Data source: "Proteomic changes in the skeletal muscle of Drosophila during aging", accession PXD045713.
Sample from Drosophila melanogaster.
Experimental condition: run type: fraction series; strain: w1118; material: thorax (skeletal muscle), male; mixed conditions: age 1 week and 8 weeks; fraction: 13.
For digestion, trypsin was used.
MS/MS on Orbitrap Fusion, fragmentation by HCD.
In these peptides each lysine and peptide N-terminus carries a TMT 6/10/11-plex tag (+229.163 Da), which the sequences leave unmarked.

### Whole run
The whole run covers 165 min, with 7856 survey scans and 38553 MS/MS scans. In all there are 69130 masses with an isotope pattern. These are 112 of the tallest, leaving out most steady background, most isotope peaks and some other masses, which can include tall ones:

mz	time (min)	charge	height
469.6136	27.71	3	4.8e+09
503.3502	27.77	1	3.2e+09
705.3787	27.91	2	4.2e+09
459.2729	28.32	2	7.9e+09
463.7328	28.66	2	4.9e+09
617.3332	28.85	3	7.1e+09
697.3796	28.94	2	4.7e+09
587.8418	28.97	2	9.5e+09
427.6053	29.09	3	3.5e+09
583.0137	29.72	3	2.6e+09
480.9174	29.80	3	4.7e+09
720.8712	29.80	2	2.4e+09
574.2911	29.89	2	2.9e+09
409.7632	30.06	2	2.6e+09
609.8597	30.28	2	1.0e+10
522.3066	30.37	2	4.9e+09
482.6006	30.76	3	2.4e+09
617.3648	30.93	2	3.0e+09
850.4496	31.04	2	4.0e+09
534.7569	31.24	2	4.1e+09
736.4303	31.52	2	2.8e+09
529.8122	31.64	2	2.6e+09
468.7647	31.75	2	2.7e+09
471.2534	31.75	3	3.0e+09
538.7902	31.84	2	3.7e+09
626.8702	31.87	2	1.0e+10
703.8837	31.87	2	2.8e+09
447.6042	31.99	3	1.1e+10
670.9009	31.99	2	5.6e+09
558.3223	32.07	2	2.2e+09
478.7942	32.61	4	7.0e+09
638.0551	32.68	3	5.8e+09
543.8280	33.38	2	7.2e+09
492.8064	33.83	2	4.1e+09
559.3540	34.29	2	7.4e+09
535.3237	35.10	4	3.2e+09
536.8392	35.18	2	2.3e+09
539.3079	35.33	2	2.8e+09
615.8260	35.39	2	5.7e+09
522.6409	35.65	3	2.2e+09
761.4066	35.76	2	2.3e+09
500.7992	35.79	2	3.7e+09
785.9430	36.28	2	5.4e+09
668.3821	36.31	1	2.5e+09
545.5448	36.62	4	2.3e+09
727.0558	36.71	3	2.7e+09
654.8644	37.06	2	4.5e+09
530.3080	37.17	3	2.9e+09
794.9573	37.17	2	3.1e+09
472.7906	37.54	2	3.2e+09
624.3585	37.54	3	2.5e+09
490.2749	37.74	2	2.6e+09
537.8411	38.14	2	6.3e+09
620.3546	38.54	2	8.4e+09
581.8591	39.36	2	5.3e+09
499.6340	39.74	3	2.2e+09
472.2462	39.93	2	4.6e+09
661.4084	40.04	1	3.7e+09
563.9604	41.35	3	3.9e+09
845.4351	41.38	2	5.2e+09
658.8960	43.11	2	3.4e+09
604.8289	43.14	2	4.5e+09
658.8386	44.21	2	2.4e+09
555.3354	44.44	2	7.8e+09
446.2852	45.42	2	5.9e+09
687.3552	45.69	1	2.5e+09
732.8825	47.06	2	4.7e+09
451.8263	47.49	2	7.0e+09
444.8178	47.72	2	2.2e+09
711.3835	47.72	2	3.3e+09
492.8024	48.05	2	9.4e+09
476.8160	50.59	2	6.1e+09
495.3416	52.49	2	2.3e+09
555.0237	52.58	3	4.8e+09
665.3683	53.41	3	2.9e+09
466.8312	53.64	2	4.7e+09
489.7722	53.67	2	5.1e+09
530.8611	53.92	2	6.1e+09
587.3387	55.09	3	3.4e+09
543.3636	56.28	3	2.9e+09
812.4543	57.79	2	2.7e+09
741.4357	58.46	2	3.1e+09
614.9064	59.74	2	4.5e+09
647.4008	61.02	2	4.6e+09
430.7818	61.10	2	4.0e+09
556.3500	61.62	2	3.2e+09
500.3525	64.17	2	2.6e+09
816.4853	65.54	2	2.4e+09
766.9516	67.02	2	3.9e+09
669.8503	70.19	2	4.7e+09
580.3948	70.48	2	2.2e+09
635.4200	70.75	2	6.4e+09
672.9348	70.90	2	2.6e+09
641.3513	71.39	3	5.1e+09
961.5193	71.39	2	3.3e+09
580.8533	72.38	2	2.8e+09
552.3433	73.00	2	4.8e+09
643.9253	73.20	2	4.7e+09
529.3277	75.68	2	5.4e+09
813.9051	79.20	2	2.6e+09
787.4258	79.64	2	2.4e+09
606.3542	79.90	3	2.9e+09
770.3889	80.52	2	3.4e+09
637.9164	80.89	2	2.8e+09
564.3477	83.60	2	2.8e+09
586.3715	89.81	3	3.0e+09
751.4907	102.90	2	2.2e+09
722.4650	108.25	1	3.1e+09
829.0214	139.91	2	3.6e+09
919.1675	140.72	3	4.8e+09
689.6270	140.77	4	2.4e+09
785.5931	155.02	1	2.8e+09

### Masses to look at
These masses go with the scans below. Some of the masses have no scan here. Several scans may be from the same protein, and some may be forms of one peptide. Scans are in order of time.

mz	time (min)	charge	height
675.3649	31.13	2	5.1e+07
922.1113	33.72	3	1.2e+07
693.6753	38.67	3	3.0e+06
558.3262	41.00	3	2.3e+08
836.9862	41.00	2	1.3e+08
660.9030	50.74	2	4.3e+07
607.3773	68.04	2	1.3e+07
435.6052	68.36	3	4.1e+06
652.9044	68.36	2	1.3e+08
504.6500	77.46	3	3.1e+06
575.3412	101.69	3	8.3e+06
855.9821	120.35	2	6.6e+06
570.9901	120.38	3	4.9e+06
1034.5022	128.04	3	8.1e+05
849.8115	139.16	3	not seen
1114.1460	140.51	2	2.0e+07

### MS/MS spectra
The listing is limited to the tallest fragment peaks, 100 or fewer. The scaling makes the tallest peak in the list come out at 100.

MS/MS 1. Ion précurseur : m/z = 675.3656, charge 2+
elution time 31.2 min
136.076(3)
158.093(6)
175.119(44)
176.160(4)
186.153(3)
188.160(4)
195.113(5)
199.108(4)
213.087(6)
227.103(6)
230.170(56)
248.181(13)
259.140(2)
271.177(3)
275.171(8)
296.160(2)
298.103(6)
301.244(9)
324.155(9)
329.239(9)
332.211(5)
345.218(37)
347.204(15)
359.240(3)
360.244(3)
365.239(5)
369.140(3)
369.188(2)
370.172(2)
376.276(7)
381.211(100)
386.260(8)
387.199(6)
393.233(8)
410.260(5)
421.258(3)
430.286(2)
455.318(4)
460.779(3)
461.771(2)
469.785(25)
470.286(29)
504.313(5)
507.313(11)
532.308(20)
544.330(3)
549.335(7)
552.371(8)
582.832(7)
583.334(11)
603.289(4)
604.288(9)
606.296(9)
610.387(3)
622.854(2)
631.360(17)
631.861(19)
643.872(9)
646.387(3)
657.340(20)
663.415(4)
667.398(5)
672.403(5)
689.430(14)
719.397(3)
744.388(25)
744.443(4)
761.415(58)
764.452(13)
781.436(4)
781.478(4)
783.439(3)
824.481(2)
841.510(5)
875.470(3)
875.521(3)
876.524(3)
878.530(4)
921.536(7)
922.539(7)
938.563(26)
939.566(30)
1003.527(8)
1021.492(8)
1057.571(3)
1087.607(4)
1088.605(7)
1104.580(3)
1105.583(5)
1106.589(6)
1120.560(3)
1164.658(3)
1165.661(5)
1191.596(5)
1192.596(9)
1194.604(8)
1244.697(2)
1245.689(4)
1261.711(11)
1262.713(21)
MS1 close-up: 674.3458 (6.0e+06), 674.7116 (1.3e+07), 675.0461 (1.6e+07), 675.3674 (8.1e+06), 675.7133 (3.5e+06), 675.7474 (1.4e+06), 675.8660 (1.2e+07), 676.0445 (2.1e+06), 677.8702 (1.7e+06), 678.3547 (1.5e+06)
Proposed sequence: VTNSISGDATR [90%]
Fragment ions: {"y1": 175.119, "y3": 347.204, "y10": 1021.492, "b1": 329.239, "b2": 430.286, "b3": 544.330, "b4": 631.360, "b5": 744.443, "b8": 1003.527, "y1-17": 158.093, "y2-17": 259.140, "a1": 301.244, "cleaved tag": 230.170}
Another precursor seems to contribute: YRPDPPEPPKPDR (3+), giving y3 387.199, b2 549.335, b3 646.387, b4 761.415, y5 841.510, y6 938.563, y8 1164.658, y9 1261.711

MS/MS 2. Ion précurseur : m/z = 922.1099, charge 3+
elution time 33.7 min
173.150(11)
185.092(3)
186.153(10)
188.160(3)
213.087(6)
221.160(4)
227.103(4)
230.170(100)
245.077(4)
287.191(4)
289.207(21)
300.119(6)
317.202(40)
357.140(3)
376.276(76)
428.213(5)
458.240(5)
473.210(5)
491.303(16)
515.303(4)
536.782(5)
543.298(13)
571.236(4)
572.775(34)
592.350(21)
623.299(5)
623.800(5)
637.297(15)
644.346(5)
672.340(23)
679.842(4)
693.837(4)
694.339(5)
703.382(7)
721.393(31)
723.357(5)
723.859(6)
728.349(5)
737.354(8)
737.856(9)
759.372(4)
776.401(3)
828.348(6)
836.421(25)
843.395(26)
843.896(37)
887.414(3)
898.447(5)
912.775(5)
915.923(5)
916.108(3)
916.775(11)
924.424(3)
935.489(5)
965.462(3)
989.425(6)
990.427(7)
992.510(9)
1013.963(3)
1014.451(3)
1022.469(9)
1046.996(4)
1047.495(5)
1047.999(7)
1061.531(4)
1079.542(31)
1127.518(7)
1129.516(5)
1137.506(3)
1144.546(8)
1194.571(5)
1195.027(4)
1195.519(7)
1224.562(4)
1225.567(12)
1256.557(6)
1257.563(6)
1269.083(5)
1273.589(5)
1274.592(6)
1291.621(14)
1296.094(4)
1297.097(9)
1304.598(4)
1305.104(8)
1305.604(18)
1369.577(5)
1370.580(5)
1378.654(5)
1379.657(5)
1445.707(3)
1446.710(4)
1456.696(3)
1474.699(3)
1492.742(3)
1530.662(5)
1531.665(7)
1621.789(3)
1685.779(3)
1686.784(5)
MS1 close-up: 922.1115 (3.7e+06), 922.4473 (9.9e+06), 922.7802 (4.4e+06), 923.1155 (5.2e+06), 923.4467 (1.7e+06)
Proposed sequence: SPEESRNDELSPDSGVDETDK [99%]
Fragment ions: {"y1": 376.276, "y2": 491.303, "y3": 592.350, "y4": 721.393, "y5": 836.421, "y6": 935.489, "y7": 992.510, "y8": 1079.542, "y9": 1194.571, "y10": 1291.621, "y11": 1378.654, "y17^2": 1046.996, "y20^2": 1224.562, "b1": 317.202, "b3": 543.298, "b4": 672.340, "b5": 759.372, "b6^2": 458.240, "b8": 1144.546, "b8^2": 572.775, "b9": 1273.589, "b9^2": 637.297, "b10^2": 693.837, "b11^2": 737.354, "b13": 1685.779, "b13^2": 843.395, "b17^2": 1022.469, "b19^2": 1137.506, "b20^2": 1195.027, "y4-18": 703.382, "y8-18": 1061.531, "y10-17": 1274.592, "y12-17": 1474.699, "y12-17^2": 737.856, "b6-17": 898.447, "b8-17": 1127.518, "b9-17": 1256.557, "b11-18^2": 728.349, "b17-17^2": 1013.963, "a1": 289.207, "a3": 515.303, "a4": 644.346, "p-18^3": 916.108, "SP internal": 185.092, "PD internal": 213.087, "PE internal": 227.103, "DE internal": 245.077, "SPD internal": 300.119, "PDSG internal": 357.140, "SRND internal": 473.210, "PDSGVD internal": 571.236, "cleaved tag": 230.170, "b10^2 isotope": 694.339, "b13^2 isotope": 843.896, "y17^2 isotope": 1047.495, "y17^2 2nd isotope": 1047.999, "b20^2 isotope": 1195.519, "b9-17 isotope": 1257.563, "y11 isotope": 1379.657, "b13 isotope": 1686.784}

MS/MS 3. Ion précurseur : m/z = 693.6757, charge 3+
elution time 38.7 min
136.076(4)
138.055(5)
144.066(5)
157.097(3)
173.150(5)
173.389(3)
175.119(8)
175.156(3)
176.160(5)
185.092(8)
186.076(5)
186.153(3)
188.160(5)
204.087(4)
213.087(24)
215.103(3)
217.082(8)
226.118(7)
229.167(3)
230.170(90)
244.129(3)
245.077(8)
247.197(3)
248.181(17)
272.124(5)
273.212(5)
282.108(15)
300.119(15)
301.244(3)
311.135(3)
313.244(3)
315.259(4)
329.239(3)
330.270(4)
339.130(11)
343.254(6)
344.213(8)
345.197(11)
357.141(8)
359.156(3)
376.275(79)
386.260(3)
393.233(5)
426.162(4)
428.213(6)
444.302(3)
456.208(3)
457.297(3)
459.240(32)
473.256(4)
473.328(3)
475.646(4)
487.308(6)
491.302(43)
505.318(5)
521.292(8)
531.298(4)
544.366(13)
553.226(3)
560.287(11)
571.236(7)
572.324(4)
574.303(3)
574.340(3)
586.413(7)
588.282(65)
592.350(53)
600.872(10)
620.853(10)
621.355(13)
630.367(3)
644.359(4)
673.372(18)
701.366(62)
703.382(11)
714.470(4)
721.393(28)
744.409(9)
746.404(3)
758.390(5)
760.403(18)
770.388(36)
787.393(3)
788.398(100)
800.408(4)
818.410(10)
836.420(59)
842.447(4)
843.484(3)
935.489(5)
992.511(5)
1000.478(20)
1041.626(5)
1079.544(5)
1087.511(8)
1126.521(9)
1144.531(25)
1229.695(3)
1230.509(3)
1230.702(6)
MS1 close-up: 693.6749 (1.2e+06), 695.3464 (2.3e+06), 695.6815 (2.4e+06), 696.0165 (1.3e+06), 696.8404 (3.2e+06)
Relative to scan 2, this peptide measures about 685.30 Da lighter. Recurring here: that scan's y1, y2, y3, y4, y5, y6, y7 and y8. Moved by the same mass: scan 2's b8 to 459.240 (b2 here), b9 to 588.282 (b3 here), b13 to 1000.478 (b7 here).
Proposed sequence: NDELSPDSGVDETDK [99%]
Fragment ions: {"y1": 376.275, "y2": 491.302, "y3": 592.350, "y4": 721.393, "y5": 836.420, "y6": 935.489, "y7": 992.511, "y8": 1079.544, "b1": 344.213, "b2": 459.240, "b3": 588.282, "b4": 701.366, "b5": 788.398, "b7": 1000.478, "b8": 1087.511, "b9": 1144.531, "y3-18": 574.340, "y4-18": 703.382, "y5-18": 818.410, "b5-18": 770.388, "b9-18": 1126.521, "a3": 560.287, "a4": 673.372, "a5": 760.403, "GV internal": 157.097, "SP internal": 185.092, "PD internal": 213.087, "VD internal": 215.103, "TD internal": 217.082, "SGV-18 internal": 226.118, "SGV internal": 244.129, "DE internal": 245.077, "GVD internal": 272.124, "SPD-18 internal": 282.108, "SPD internal": 300.119, "PDSG internal": 357.141, "DSGV internal": 359.156, "PDSGV internal": 456.208, "PDSGVD internal": 571.236, "cleaved tag": 230.170}

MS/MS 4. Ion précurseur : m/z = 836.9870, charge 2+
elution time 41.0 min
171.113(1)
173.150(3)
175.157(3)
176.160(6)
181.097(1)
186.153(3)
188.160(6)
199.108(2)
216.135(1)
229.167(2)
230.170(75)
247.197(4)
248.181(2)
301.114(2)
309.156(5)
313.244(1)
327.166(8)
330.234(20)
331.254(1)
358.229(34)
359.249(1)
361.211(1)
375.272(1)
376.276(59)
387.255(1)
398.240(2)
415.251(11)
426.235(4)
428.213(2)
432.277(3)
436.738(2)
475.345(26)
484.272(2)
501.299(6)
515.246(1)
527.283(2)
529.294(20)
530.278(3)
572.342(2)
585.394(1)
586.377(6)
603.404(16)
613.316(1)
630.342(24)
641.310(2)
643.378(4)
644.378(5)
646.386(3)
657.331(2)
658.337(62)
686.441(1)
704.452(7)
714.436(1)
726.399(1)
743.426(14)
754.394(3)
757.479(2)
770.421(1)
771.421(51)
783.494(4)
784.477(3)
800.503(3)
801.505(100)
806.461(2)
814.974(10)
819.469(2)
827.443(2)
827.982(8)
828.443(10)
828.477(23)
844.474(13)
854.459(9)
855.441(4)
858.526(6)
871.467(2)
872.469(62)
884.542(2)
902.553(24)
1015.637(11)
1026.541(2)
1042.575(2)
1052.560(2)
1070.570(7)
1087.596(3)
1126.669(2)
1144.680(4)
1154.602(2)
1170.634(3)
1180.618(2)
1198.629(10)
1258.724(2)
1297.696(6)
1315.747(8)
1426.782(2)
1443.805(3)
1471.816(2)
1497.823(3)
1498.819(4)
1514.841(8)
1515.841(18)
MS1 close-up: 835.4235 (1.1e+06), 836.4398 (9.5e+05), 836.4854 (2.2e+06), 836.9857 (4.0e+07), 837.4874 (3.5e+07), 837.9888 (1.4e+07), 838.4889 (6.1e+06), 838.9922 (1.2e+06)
Proposed sequence: QGNELTPTQVK [99%]
Fragment ions: {"y1": 376.276, "y2": 475.345, "y3": 603.404, "y4": 704.452, "y5": 801.505, "y6": 902.553, "y7": 1015.637, "y8": 1144.680, "y9": 1258.724, "y10": 1315.747, "b1": 358.229, "b2": 415.251, "b3": 529.294, "b4": 658.337, "b5": 771.421, "b6": 872.469, "b8": 1070.570, "b9": 1198.629, "b10": 1297.696, "y1-17": 359.249, "y3-18": 585.394, "y3-17": 586.377, "y4-18": 686.441, "y5-18": 783.494, "y5-17": 784.477, "y6-18": 884.542, "y8-18": 1126.669, "b4-17": 641.310, "b5-17": 754.394, "b6-18": 854.459, "b6-17": 855.441, "b8-18": 1052.560, "b9-18": 1180.618, "a1": 330.234, "a2": 387.255, "a3": 501.299, "a4": 630.342, "a5": 743.426, "a6": 844.474, "a8": 1042.575, "a9": 1170.634, "p-18^2": 827.982, "p-17^2": 828.477, "TP-28 internal": 171.113, "TP-18 internal": 181.097, "TP internal": 199.108, "GNE internal": 301.114, "PTQ-18 internal": 309.156, "PTQ internal": 327.166, "PTQV internal": 426.235, "TPTQ internal": 428.213, "cleaved tag": 230.170}

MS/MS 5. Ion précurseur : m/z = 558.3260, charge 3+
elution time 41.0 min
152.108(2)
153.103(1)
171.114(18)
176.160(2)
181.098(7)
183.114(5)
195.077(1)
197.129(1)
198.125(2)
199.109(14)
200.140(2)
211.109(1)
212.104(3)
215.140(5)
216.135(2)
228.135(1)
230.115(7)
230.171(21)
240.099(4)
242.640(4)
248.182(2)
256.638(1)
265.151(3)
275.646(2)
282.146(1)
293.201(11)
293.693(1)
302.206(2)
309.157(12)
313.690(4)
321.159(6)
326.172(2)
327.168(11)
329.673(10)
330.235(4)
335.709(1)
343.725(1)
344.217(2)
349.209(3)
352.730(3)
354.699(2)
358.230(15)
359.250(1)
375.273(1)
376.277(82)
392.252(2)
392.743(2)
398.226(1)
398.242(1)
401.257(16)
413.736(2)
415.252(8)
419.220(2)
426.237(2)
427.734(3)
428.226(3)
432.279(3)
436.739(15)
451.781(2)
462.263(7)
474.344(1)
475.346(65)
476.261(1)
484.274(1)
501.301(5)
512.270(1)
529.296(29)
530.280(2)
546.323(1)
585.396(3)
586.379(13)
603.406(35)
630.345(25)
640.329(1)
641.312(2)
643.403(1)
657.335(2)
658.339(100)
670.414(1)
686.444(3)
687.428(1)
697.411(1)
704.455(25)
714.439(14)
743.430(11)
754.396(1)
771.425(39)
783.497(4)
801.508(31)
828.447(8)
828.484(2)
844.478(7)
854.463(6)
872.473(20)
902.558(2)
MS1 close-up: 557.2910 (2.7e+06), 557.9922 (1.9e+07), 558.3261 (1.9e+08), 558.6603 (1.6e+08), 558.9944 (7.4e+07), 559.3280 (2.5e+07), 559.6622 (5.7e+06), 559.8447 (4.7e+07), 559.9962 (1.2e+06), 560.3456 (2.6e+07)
The same neutral mass as scan 4, at another charge and at about the same time. The peaks in common include that scan's b5, b6, y1, y2, y3, y4, y5 and y6.
Proposed sequence: QGNELTPTQVK [99%]
Fragment ions: {"y1": 376.277, "y2": 475.346, "y3": 603.406, "y3^2": 302.206, "y4": 704.455, "y4^2": 352.730, "y5": 801.508, "y5^2": 401.257, "y6": 902.558, "y6^2": 451.781, "b1": 358.230, "b2": 415.252, "b3": 529.296, "b4": 658.339, "b5": 771.425, "b6": 872.473, "y1-17": 359.250, "y3-18": 585.396, "y3-17": 586.379, "y3-17^2": 293.693, "y4-18": 686.444, "y4-17": 687.428, "y4-18^2": 343.725, "y4-17^2": 344.217, "y5-18": 783.497, "y5-18^2": 392.252, "y5-17^2": 392.743, "b2-17": 398.226, "b3-17": 512.270, "b4-18": 640.329, "b4-17": 641.312, "b5-17": 754.396, "b6-18": 854.463, "a1": 330.235, "a3": 501.301, "a4": 630.345, "a5": 743.430, "a6": 844.478, "TP-28 internal": 171.114, "TP-18 internal": 181.098, "LT-18 internal": 197.129, "TP internal": 199.109, "QV-28 internal": 200.140, "TQ-18 internal": 212.104, "LT internal": 215.140, "QV internal": 228.135, "TQ internal": 230.115, "PTQ-18 internal": 309.157, "PTQ internal": 327.168, "PTQV internal": 426.237, "cleaved tag": 230.171}

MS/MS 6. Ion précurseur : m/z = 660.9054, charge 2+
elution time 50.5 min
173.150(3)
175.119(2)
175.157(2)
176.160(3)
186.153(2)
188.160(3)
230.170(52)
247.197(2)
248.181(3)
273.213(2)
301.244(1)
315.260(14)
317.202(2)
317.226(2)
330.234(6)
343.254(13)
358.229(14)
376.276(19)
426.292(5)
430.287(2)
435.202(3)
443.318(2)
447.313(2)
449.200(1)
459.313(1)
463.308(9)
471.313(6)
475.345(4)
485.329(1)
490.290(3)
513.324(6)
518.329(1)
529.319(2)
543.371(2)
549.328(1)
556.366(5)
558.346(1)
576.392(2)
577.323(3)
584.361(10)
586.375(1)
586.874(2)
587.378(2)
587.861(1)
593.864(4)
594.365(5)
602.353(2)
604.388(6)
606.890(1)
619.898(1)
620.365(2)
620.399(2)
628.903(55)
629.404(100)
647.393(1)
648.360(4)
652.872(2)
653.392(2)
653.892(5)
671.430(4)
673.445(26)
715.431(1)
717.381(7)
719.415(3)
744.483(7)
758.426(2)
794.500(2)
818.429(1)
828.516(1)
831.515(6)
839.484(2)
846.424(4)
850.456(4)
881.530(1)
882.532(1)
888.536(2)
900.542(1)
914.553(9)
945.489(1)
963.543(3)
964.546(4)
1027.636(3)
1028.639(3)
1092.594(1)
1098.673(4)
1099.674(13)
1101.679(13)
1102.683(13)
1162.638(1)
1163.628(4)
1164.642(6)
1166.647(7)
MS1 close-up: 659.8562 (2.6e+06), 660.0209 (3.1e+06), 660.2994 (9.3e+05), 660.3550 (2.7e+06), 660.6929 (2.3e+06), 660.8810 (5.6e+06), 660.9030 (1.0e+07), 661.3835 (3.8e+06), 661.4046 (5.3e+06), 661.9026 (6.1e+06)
Proposed sequence: LM(+15.99)SAPLSK [90%]
Fragment ions: {"y1": 376.276, "y2": 463.308, "y3": 576.392, "y4": 673.445, "y5": 744.483, "y6": 831.515, "b1": 343.254, "b2": 490.290, "b3": 577.323, "b4": 648.360, "y7-64": 914.553, "b2-64": 426.292, "b3-64": 513.324, "b4-64": 584.361, "b6-64": 794.500, "b7-64": 881.530, "a1": 315.260, "a3": 549.328, "a4": 620.365, "p-64^2": 628.903, "cleaved tag": 230.170, "b7-64 isotope": 882.532}

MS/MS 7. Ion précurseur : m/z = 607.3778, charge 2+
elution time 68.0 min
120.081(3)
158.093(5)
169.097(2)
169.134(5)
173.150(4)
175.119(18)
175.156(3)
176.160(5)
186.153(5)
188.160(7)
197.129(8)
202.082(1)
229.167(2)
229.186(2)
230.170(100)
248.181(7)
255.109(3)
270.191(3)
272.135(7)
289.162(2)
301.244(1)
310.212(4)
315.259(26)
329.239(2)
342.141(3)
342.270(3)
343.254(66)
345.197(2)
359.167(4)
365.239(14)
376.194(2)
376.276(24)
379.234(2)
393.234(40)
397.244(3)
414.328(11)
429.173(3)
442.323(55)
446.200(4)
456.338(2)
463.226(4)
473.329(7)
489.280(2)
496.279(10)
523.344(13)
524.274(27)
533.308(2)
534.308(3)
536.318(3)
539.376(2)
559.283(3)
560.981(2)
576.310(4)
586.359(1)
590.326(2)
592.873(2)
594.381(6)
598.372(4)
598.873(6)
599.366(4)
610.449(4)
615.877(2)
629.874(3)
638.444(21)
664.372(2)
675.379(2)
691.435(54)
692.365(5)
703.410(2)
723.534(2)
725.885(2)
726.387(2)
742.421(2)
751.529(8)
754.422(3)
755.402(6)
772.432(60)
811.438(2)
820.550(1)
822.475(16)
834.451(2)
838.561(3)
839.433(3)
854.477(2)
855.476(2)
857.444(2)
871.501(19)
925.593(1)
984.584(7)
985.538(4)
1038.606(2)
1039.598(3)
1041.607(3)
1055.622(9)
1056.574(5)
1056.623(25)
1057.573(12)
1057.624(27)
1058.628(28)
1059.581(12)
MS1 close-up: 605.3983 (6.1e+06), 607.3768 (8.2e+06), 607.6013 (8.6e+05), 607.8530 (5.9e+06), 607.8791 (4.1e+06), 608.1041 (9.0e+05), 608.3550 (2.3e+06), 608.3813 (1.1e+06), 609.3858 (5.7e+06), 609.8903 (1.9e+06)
Proposed sequence: LVPVLSSNR [99%]
Fragment ions: {"y1": 175.119, "y2": 289.162, "y3": 376.194, "y4": 463.226, "y5": 576.310, "y6": 675.379, "y7": 772.432, "y8": 871.501, "b1": 343.254, "b2": 442.323, "b3": 539.376, "b4": 638.444, "b5": 751.529, "b6": 838.561, "b7": 925.593, "y1-17": 158.093, "y2-17": 272.135, "y3-17": 359.167, "y4-17": 446.200, "y5-17": 559.283, "y7-18": 754.422, "y7-17": 755.402, "y8-17": 854.477, "b6-18": 820.550, "a1": 315.259, "a2": 414.328, "a4": 610.449, "a5": 723.534, "p-18^2": 598.372, "PVL internal": 310.212, "PVLS internal": 397.244, "cleaved tag": 230.170, "y8-17 isotope": 855.476}

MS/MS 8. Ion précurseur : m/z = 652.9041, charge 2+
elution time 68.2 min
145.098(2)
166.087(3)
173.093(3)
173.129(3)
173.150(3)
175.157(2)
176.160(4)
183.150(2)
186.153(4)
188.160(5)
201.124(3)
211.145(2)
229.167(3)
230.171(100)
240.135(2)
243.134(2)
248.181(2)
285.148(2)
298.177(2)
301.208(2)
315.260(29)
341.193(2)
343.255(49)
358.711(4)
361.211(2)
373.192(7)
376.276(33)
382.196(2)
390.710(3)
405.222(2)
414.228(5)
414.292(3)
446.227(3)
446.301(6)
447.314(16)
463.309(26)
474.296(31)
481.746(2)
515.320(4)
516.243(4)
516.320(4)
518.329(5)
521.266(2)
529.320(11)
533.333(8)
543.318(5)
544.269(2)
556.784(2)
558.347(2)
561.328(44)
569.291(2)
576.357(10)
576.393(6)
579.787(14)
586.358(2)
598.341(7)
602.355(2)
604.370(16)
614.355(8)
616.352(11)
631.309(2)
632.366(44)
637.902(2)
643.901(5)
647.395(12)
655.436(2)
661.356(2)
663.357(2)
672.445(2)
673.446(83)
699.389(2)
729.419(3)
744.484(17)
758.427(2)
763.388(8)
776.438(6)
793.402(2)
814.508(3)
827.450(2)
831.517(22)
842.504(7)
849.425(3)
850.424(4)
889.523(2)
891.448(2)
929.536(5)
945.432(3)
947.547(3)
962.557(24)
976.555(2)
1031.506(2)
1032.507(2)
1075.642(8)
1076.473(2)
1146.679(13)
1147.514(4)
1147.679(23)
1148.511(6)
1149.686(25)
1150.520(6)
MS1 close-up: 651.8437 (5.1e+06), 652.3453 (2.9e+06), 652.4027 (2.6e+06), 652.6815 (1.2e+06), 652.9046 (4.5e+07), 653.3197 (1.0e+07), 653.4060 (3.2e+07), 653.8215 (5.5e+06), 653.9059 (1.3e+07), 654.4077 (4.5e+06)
Against scan 6, this peptide measures about 16.00 Da lighter. The peaks in common include that scan's b1, y1, y2, y3, y4, y5 and y6. Moved by the same mass: scan 6's b2 to 474.296, b3 to 561.328, b4 to 632.366.
Proposed sequence: LMSAPLSK [99%]
Fragment ions: {"y1": 376.276, "y2": 463.309, "y3": 576.393, "y4": 673.446, "y5": 744.484, "y6": 831.517, "y7": 962.557, "b1": 343.255, "b2": 474.296, "b3": 561.328, "b4": 632.366, "b5": 729.419, "b6": 842.504, "b7": 929.536, "y4-18": 655.436, "b3-18": 543.318, "b4-18": 614.355, "a1": 315.260, "a2": 446.301, "a3": 533.333, "a4": 604.370, "a6": 814.508, "p-18^2": 643.901, "LS-28 internal": 173.129, "PL-28 internal": 183.150, "LS internal": 201.124, "PL internal": 211.145, "PLS internal": 298.177, "cleaved tag": 230.171}

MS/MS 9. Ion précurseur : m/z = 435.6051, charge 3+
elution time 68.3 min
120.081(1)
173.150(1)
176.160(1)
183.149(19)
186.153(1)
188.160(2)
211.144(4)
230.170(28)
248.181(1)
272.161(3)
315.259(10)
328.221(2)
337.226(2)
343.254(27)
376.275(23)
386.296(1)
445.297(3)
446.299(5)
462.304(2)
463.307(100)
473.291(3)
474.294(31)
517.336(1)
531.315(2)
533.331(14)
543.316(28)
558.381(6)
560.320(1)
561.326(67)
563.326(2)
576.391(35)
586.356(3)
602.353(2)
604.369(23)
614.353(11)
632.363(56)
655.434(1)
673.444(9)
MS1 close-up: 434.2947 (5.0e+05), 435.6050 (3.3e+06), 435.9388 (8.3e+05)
The same neutral mass as scan 8, in a different charge state and at about the same time. Shared peaks include scan 8's b1, b2, b3, b4, y1, y2, y3 and y4.
Proposed sequence: LMSAPLSK [99%]
Fragment ions: {"y1": 376.275, "y2": 463.307, "y3": 576.391, "y4": 673.444, "y4^2": 337.226, "b1": 343.254, "b2": 474.294, "b3": 561.326, "b4": 632.363, "y2-18": 445.297, "y3-18": 558.381, "y4-18": 655.434, "y4-18^2": 328.221, "b3-18": 543.316, "b4-18": 614.353, "a1": 315.259, "a2": 446.299, "a3": 533.331, "a4": 604.369, "PL-28 internal": 183.149, "PL internal": 211.144, "cleaved tag": 230.170}

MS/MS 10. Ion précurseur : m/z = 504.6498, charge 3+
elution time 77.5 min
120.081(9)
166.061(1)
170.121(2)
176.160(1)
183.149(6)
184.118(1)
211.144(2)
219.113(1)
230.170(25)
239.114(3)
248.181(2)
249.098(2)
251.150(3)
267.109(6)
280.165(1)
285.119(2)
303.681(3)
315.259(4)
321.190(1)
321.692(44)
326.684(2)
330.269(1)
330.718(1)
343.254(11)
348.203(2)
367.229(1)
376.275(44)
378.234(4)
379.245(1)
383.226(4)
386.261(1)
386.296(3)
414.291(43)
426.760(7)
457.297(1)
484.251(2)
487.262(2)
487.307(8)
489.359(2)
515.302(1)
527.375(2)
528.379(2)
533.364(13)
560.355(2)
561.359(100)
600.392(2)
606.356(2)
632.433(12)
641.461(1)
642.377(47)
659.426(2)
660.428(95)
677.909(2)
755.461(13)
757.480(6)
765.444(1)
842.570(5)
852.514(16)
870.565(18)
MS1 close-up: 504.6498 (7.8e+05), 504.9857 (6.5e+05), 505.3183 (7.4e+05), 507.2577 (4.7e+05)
Proposed sequence: LAFVPLHEK [99%]
Fragment ions: {"y1": 376.275, "y3": 642.377, "y3^2": 321.692, "y4": 755.461, "y4^2": 378.234, "y5": 852.514, "y5^2": 426.760, "b1": 343.254, "b2": 414.291, "b3": 561.359, "b4": 660.428, "b5": 757.480, "b6": 870.565, "y2-18": 487.307, "a1": 315.259, "a2": 386.296, "a3": 533.364, "a4": 632.433, "a6": 842.570, "PL-28 internal": 183.149, "PL internal": 211.144, "AF internal": 219.113, "HE-28 internal": 239.114, "HE-18 internal": 249.098, "LH internal": 251.150, "HE internal": 267.109, "PLH internal": 348.203, "immonium F": 120.081, "cleaved tag": 230.170}

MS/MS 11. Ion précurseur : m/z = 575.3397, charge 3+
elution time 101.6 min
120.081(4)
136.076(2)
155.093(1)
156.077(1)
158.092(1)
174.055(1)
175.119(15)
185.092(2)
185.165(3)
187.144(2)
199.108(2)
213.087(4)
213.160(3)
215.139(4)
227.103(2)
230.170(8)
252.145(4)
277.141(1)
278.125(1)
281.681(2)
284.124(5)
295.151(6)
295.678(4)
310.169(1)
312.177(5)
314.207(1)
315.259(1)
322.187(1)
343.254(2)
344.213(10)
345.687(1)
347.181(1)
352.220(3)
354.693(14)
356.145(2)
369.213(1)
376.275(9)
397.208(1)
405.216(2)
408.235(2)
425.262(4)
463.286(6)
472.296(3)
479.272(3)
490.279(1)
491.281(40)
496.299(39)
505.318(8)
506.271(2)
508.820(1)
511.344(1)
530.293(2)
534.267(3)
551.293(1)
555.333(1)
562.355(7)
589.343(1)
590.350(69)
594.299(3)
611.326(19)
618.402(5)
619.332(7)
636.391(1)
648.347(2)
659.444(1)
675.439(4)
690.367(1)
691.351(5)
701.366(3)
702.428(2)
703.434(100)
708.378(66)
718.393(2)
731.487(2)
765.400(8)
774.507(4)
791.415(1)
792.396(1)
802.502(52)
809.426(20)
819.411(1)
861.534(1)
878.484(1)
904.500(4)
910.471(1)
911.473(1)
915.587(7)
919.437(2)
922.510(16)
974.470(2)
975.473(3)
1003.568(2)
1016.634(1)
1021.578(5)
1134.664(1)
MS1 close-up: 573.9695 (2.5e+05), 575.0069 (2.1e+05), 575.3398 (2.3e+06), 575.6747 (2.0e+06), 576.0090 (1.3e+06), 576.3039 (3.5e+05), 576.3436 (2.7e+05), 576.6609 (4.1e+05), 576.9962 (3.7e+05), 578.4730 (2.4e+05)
Proposed sequence: NFVLVLTPDALHR [99%]
Fragment ions: {"y1": 175.119, "y2": 312.177, "y3": 425.262, "y4": 496.299, "y5": 611.326, "y6": 708.378, "y6^2": 354.693, "y7": 809.426, "y7^2": 405.216, "y8": 922.510, "y9": 1021.578, "y10": 1134.664, "b1": 344.213, "b2": 491.281, "b3": 590.350, "b4": 703.434, "b5": 802.502, "b6": 915.587, "b7": 1016.634, "y1-17": 158.092, "y2-17": 295.151, "y3-17": 408.235, "y4-17": 479.272, "y5-17": 594.299, "y6-18": 690.367, "y6-17": 691.351, "y6-18^2": 345.687, "y7-18": 791.415, "y7-17": 792.396, "y8-18": 904.500, "y9-18": 1003.568, "a2": 463.286, "a3": 562.355, "a4": 675.439, "a5": 774.507, "PD-28 internal": 185.092, "VL-28 internal": 185.165, "LT-28 internal": 187.144, "TP internal": 199.108, "PD internal": 213.087, "VL internal": 213.160, "LT internal": 215.139, "PDA internal": 284.124, "VLT internal": 314.207, "ALH internal": 322.187, "PDAL internal": 397.208, "PDALH internal": 534.267, "immonium F": 120.081, "cleaved tag": 230.170}

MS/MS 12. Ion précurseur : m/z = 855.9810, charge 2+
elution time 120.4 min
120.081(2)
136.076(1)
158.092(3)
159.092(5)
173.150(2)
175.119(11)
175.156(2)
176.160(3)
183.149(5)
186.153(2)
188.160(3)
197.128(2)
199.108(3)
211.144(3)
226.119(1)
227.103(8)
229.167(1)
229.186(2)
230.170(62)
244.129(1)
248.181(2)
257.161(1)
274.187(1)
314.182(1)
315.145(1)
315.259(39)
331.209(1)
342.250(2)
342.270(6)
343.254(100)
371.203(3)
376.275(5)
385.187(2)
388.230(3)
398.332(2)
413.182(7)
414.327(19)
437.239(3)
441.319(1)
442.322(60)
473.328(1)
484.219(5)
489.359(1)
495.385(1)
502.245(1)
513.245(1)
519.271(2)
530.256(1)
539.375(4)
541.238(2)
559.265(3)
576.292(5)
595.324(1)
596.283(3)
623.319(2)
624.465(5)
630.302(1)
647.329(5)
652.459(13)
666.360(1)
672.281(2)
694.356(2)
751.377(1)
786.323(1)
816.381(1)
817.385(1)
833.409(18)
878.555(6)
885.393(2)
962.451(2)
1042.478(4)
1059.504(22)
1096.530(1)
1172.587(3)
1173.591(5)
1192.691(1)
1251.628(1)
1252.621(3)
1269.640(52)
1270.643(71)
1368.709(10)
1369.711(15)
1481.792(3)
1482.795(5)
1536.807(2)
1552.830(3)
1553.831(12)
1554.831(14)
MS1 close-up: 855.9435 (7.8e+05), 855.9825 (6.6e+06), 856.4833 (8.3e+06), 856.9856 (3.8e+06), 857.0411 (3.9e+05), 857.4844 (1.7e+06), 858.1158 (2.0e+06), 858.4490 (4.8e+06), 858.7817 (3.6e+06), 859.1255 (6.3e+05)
Proposed sequence: LVPLPEWAGMGGVR [99%]
Fragment ions: {"y1": 175.119, "y2": 274.187, "y3": 331.209, "y4": 388.230, "y5": 519.271, "y6": 576.292, "y7": 647.329, "y8": 833.409, "y9": 962.451, "y10": 1059.504, "y10^2": 530.256, "y11": 1172.587, "y12": 1269.640, "y13": 1368.709, "b1": 343.254, "b2": 442.322, "b3": 539.375, "b4": 652.459, "b6": 878.555, "b9": 1192.691, "y1-17": 158.092, "y2-17": 257.161, "y3-17": 314.182, "y4-17": 371.203, "y5-17": 502.245, "y6-17": 559.265, "y7-17": 630.302, "y8-17": 816.381, "y10-17": 1042.478, "y12-18": 1251.628, "y12-17": 1252.621, "a1": 315.259, "a2": 414.327, "a4": 624.465, "PL-28 internal": 183.149, "VP internal": 197.128, "PE-28 internal": 199.108, "PL internal": 211.144, "PE internal": 227.103, "WAG internal": 315.145, "PEW internal": 413.182, "PLPE internal": 437.239, "PEWA internal": 484.219, "PEWAG internal": 541.238, "PLPEW internal": 623.319, "PEWAGM internal": 672.281, "PLPEWA internal": 694.356, "immonium W": 159.092, "cleaved tag": 230.170, "y8-17 isotope": 817.385, "y11 isotope": 1173.591, "y12 isotope": 1270.643, "y13 isotope": 1369.711}

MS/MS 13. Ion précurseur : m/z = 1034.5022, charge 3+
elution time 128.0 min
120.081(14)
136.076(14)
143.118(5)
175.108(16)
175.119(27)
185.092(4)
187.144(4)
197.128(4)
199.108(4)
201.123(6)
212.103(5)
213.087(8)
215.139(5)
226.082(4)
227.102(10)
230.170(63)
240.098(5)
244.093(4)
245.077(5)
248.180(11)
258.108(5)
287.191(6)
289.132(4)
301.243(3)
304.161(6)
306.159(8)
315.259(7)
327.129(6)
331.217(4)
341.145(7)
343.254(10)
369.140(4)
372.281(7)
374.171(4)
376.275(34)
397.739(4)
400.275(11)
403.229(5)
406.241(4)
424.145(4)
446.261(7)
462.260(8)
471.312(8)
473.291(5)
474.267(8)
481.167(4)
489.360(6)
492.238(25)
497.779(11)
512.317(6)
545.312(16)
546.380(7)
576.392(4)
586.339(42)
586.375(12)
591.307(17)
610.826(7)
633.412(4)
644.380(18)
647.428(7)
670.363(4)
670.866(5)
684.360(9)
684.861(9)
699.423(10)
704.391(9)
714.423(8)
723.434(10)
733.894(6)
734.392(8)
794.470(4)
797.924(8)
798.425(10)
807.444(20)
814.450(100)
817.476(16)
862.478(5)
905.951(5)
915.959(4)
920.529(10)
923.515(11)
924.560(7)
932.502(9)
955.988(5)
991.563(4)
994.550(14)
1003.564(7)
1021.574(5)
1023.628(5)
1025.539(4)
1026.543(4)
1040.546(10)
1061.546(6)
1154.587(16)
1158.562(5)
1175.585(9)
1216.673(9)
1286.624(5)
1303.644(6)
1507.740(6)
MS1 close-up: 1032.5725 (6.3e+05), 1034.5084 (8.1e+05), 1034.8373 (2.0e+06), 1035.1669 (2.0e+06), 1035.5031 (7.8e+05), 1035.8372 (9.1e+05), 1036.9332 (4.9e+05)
Proposed sequence: GLADLDPENPDNNGFQNEDLIVWMR [99%]
Fragment ions: {"y1": 175.119, "y2": 306.159, "y3": 492.238, "y4": 591.307, "y5": 704.391, "y6": 817.476, "y7": 932.502, "y8": 1061.546, "y9": 1175.585, "y10": 1303.644, "y12": 1507.740, "b1": 287.191, "b2": 400.275, "b3": 471.312, "b4": 586.339, "b5": 699.423, "b6": 814.450, "b8": 1040.546, "b9": 1154.587, "y2-17": 289.132, "y9-17": 1158.562, "y10-17": 1286.624, "a2": 372.281, "NPD internal": 327.129, "PEN internal": 341.145, "immonium F": 120.081, "cleaved tag": 230.170}

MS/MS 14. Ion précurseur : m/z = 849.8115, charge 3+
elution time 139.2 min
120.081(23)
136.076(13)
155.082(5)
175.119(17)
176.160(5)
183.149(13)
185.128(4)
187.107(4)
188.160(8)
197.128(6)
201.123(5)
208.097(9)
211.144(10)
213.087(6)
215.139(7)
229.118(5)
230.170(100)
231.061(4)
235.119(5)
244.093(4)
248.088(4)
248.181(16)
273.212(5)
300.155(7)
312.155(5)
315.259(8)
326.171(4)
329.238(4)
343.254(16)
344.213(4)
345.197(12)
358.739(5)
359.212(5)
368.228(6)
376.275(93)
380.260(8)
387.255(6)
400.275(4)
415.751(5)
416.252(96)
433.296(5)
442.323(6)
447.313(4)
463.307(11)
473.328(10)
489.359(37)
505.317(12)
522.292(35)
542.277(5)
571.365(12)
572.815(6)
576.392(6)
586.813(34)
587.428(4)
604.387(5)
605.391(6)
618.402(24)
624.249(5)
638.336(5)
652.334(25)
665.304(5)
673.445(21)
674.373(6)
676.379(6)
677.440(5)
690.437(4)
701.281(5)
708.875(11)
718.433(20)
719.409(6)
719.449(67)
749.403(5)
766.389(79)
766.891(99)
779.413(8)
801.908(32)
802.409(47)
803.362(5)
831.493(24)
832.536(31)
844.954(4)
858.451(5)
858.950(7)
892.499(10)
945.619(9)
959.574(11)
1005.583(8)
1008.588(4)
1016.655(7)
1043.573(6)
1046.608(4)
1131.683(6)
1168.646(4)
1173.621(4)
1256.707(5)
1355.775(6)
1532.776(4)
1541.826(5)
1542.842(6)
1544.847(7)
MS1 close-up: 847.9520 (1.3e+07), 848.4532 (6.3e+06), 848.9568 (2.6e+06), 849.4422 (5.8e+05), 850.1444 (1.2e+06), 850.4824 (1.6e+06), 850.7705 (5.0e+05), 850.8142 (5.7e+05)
Proposed sequence: KEDPDEMLDALITEIK [99%]
Fragment ions: {"y1": 376.275, "y2": 489.359, "y3": 618.402, "y4": 719.449, "y5": 832.536, "y6": 945.619, "y7": 1016.655, "y8": 1131.683, "b1": 587.428, "b2^2": 358.739, "b3": 831.493, "b3^2": 416.252, "b5": 1043.573, "b5^2": 522.292, "b6^2": 586.813, "b7^2": 652.334, "b8^2": 708.875, "b9^2": 766.389, "b10^2": 801.908, "b11^2": 858.451, "AL internal": 185.128, "IT-18 internal": 197.128, "LD-28 internal": 201.123, "DP internal": 213.087, "IT internal": 215.139, "LD internal": 229.118, "LDA internal": 300.155, "PDEMLD internal": 701.281, "cleaved tag": 230.170, "b9^2 isotope": 766.891, "b10^2 isotope": 802.409, "b11^2 isotope": 858.950}

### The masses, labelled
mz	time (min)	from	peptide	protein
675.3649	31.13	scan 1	VTNSISGDATR	Pyridoxal-dependent decarboxylase domain-containing protein 1 (Q9VRG8)
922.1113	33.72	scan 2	SPEESRNDELSPDSGVDETDK	Gbs-76A
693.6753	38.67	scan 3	NDELSPDSGVDETDK	Gbs-76A
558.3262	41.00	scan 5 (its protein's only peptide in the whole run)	QGNELTPTQVK	GH14779p (Q9VD02) (rests on one peptide)
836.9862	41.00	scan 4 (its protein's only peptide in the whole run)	QGNELTPTQVK	GH14779p (Q9VD02) (rests on one peptide)
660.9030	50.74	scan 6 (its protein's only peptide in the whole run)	LM(+15.99)SAPLSK	AT21895p (Q7JRQ1) (rests on one peptide)
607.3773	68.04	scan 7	LVPVLSSNR	Sarm
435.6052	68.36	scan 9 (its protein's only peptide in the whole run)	LMSAPLSK	AT21895p (Q7JRQ1) (rests on one peptide)
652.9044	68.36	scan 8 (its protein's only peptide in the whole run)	LMSAPLSK	AT21895p (Q7JRQ1) (rests on one peptide)
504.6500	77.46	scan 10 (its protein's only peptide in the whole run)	LAFVPLHEK	FI17948p1 (Q9VY15) (rests on one peptide)
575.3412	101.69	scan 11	NFVLVLTPDALHR	Sarm
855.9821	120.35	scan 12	LVPLPEWAGMGGVR	Pyridoxal-dependent decarboxylase domain-containing protein 1 (Q9VRG8)
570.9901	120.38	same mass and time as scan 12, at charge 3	LVPLPEWAGMGGVR	Pyridoxal-dependent decarboxylase domain-containing protein 1 (Q9VRG8)
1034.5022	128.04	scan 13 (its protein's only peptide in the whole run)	GLADLDPENPDNNGFQNEDLIVWMR	Cdc50 (rests on one peptide)
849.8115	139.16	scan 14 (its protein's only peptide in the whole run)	KEDPDEMLDALITEIK	Polr1F (rests on one peptide)
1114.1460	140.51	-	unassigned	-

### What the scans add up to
- Scans 1 and 12: 2 peptides of Pyridoxal-dependent decarboxylase domain-containing protein 1 (Dmel\CG1486, Q9VRG8). These scans cover residues 149-159 and 572-585 of its 852 residues.
- Scans 2 and 3: 2 peptides of Glycogen-binding subunit 76A (Gbs-76A, Q9VVY3). These scans cover residues 366-386 of its 681 residues.
- Scans 7 and 11: 2 peptides of NAD(+) hydrolase sarm1 (Sarm, Q6IDD9). These scans cover residues 609-617 and 893-905 of its 1360 residues.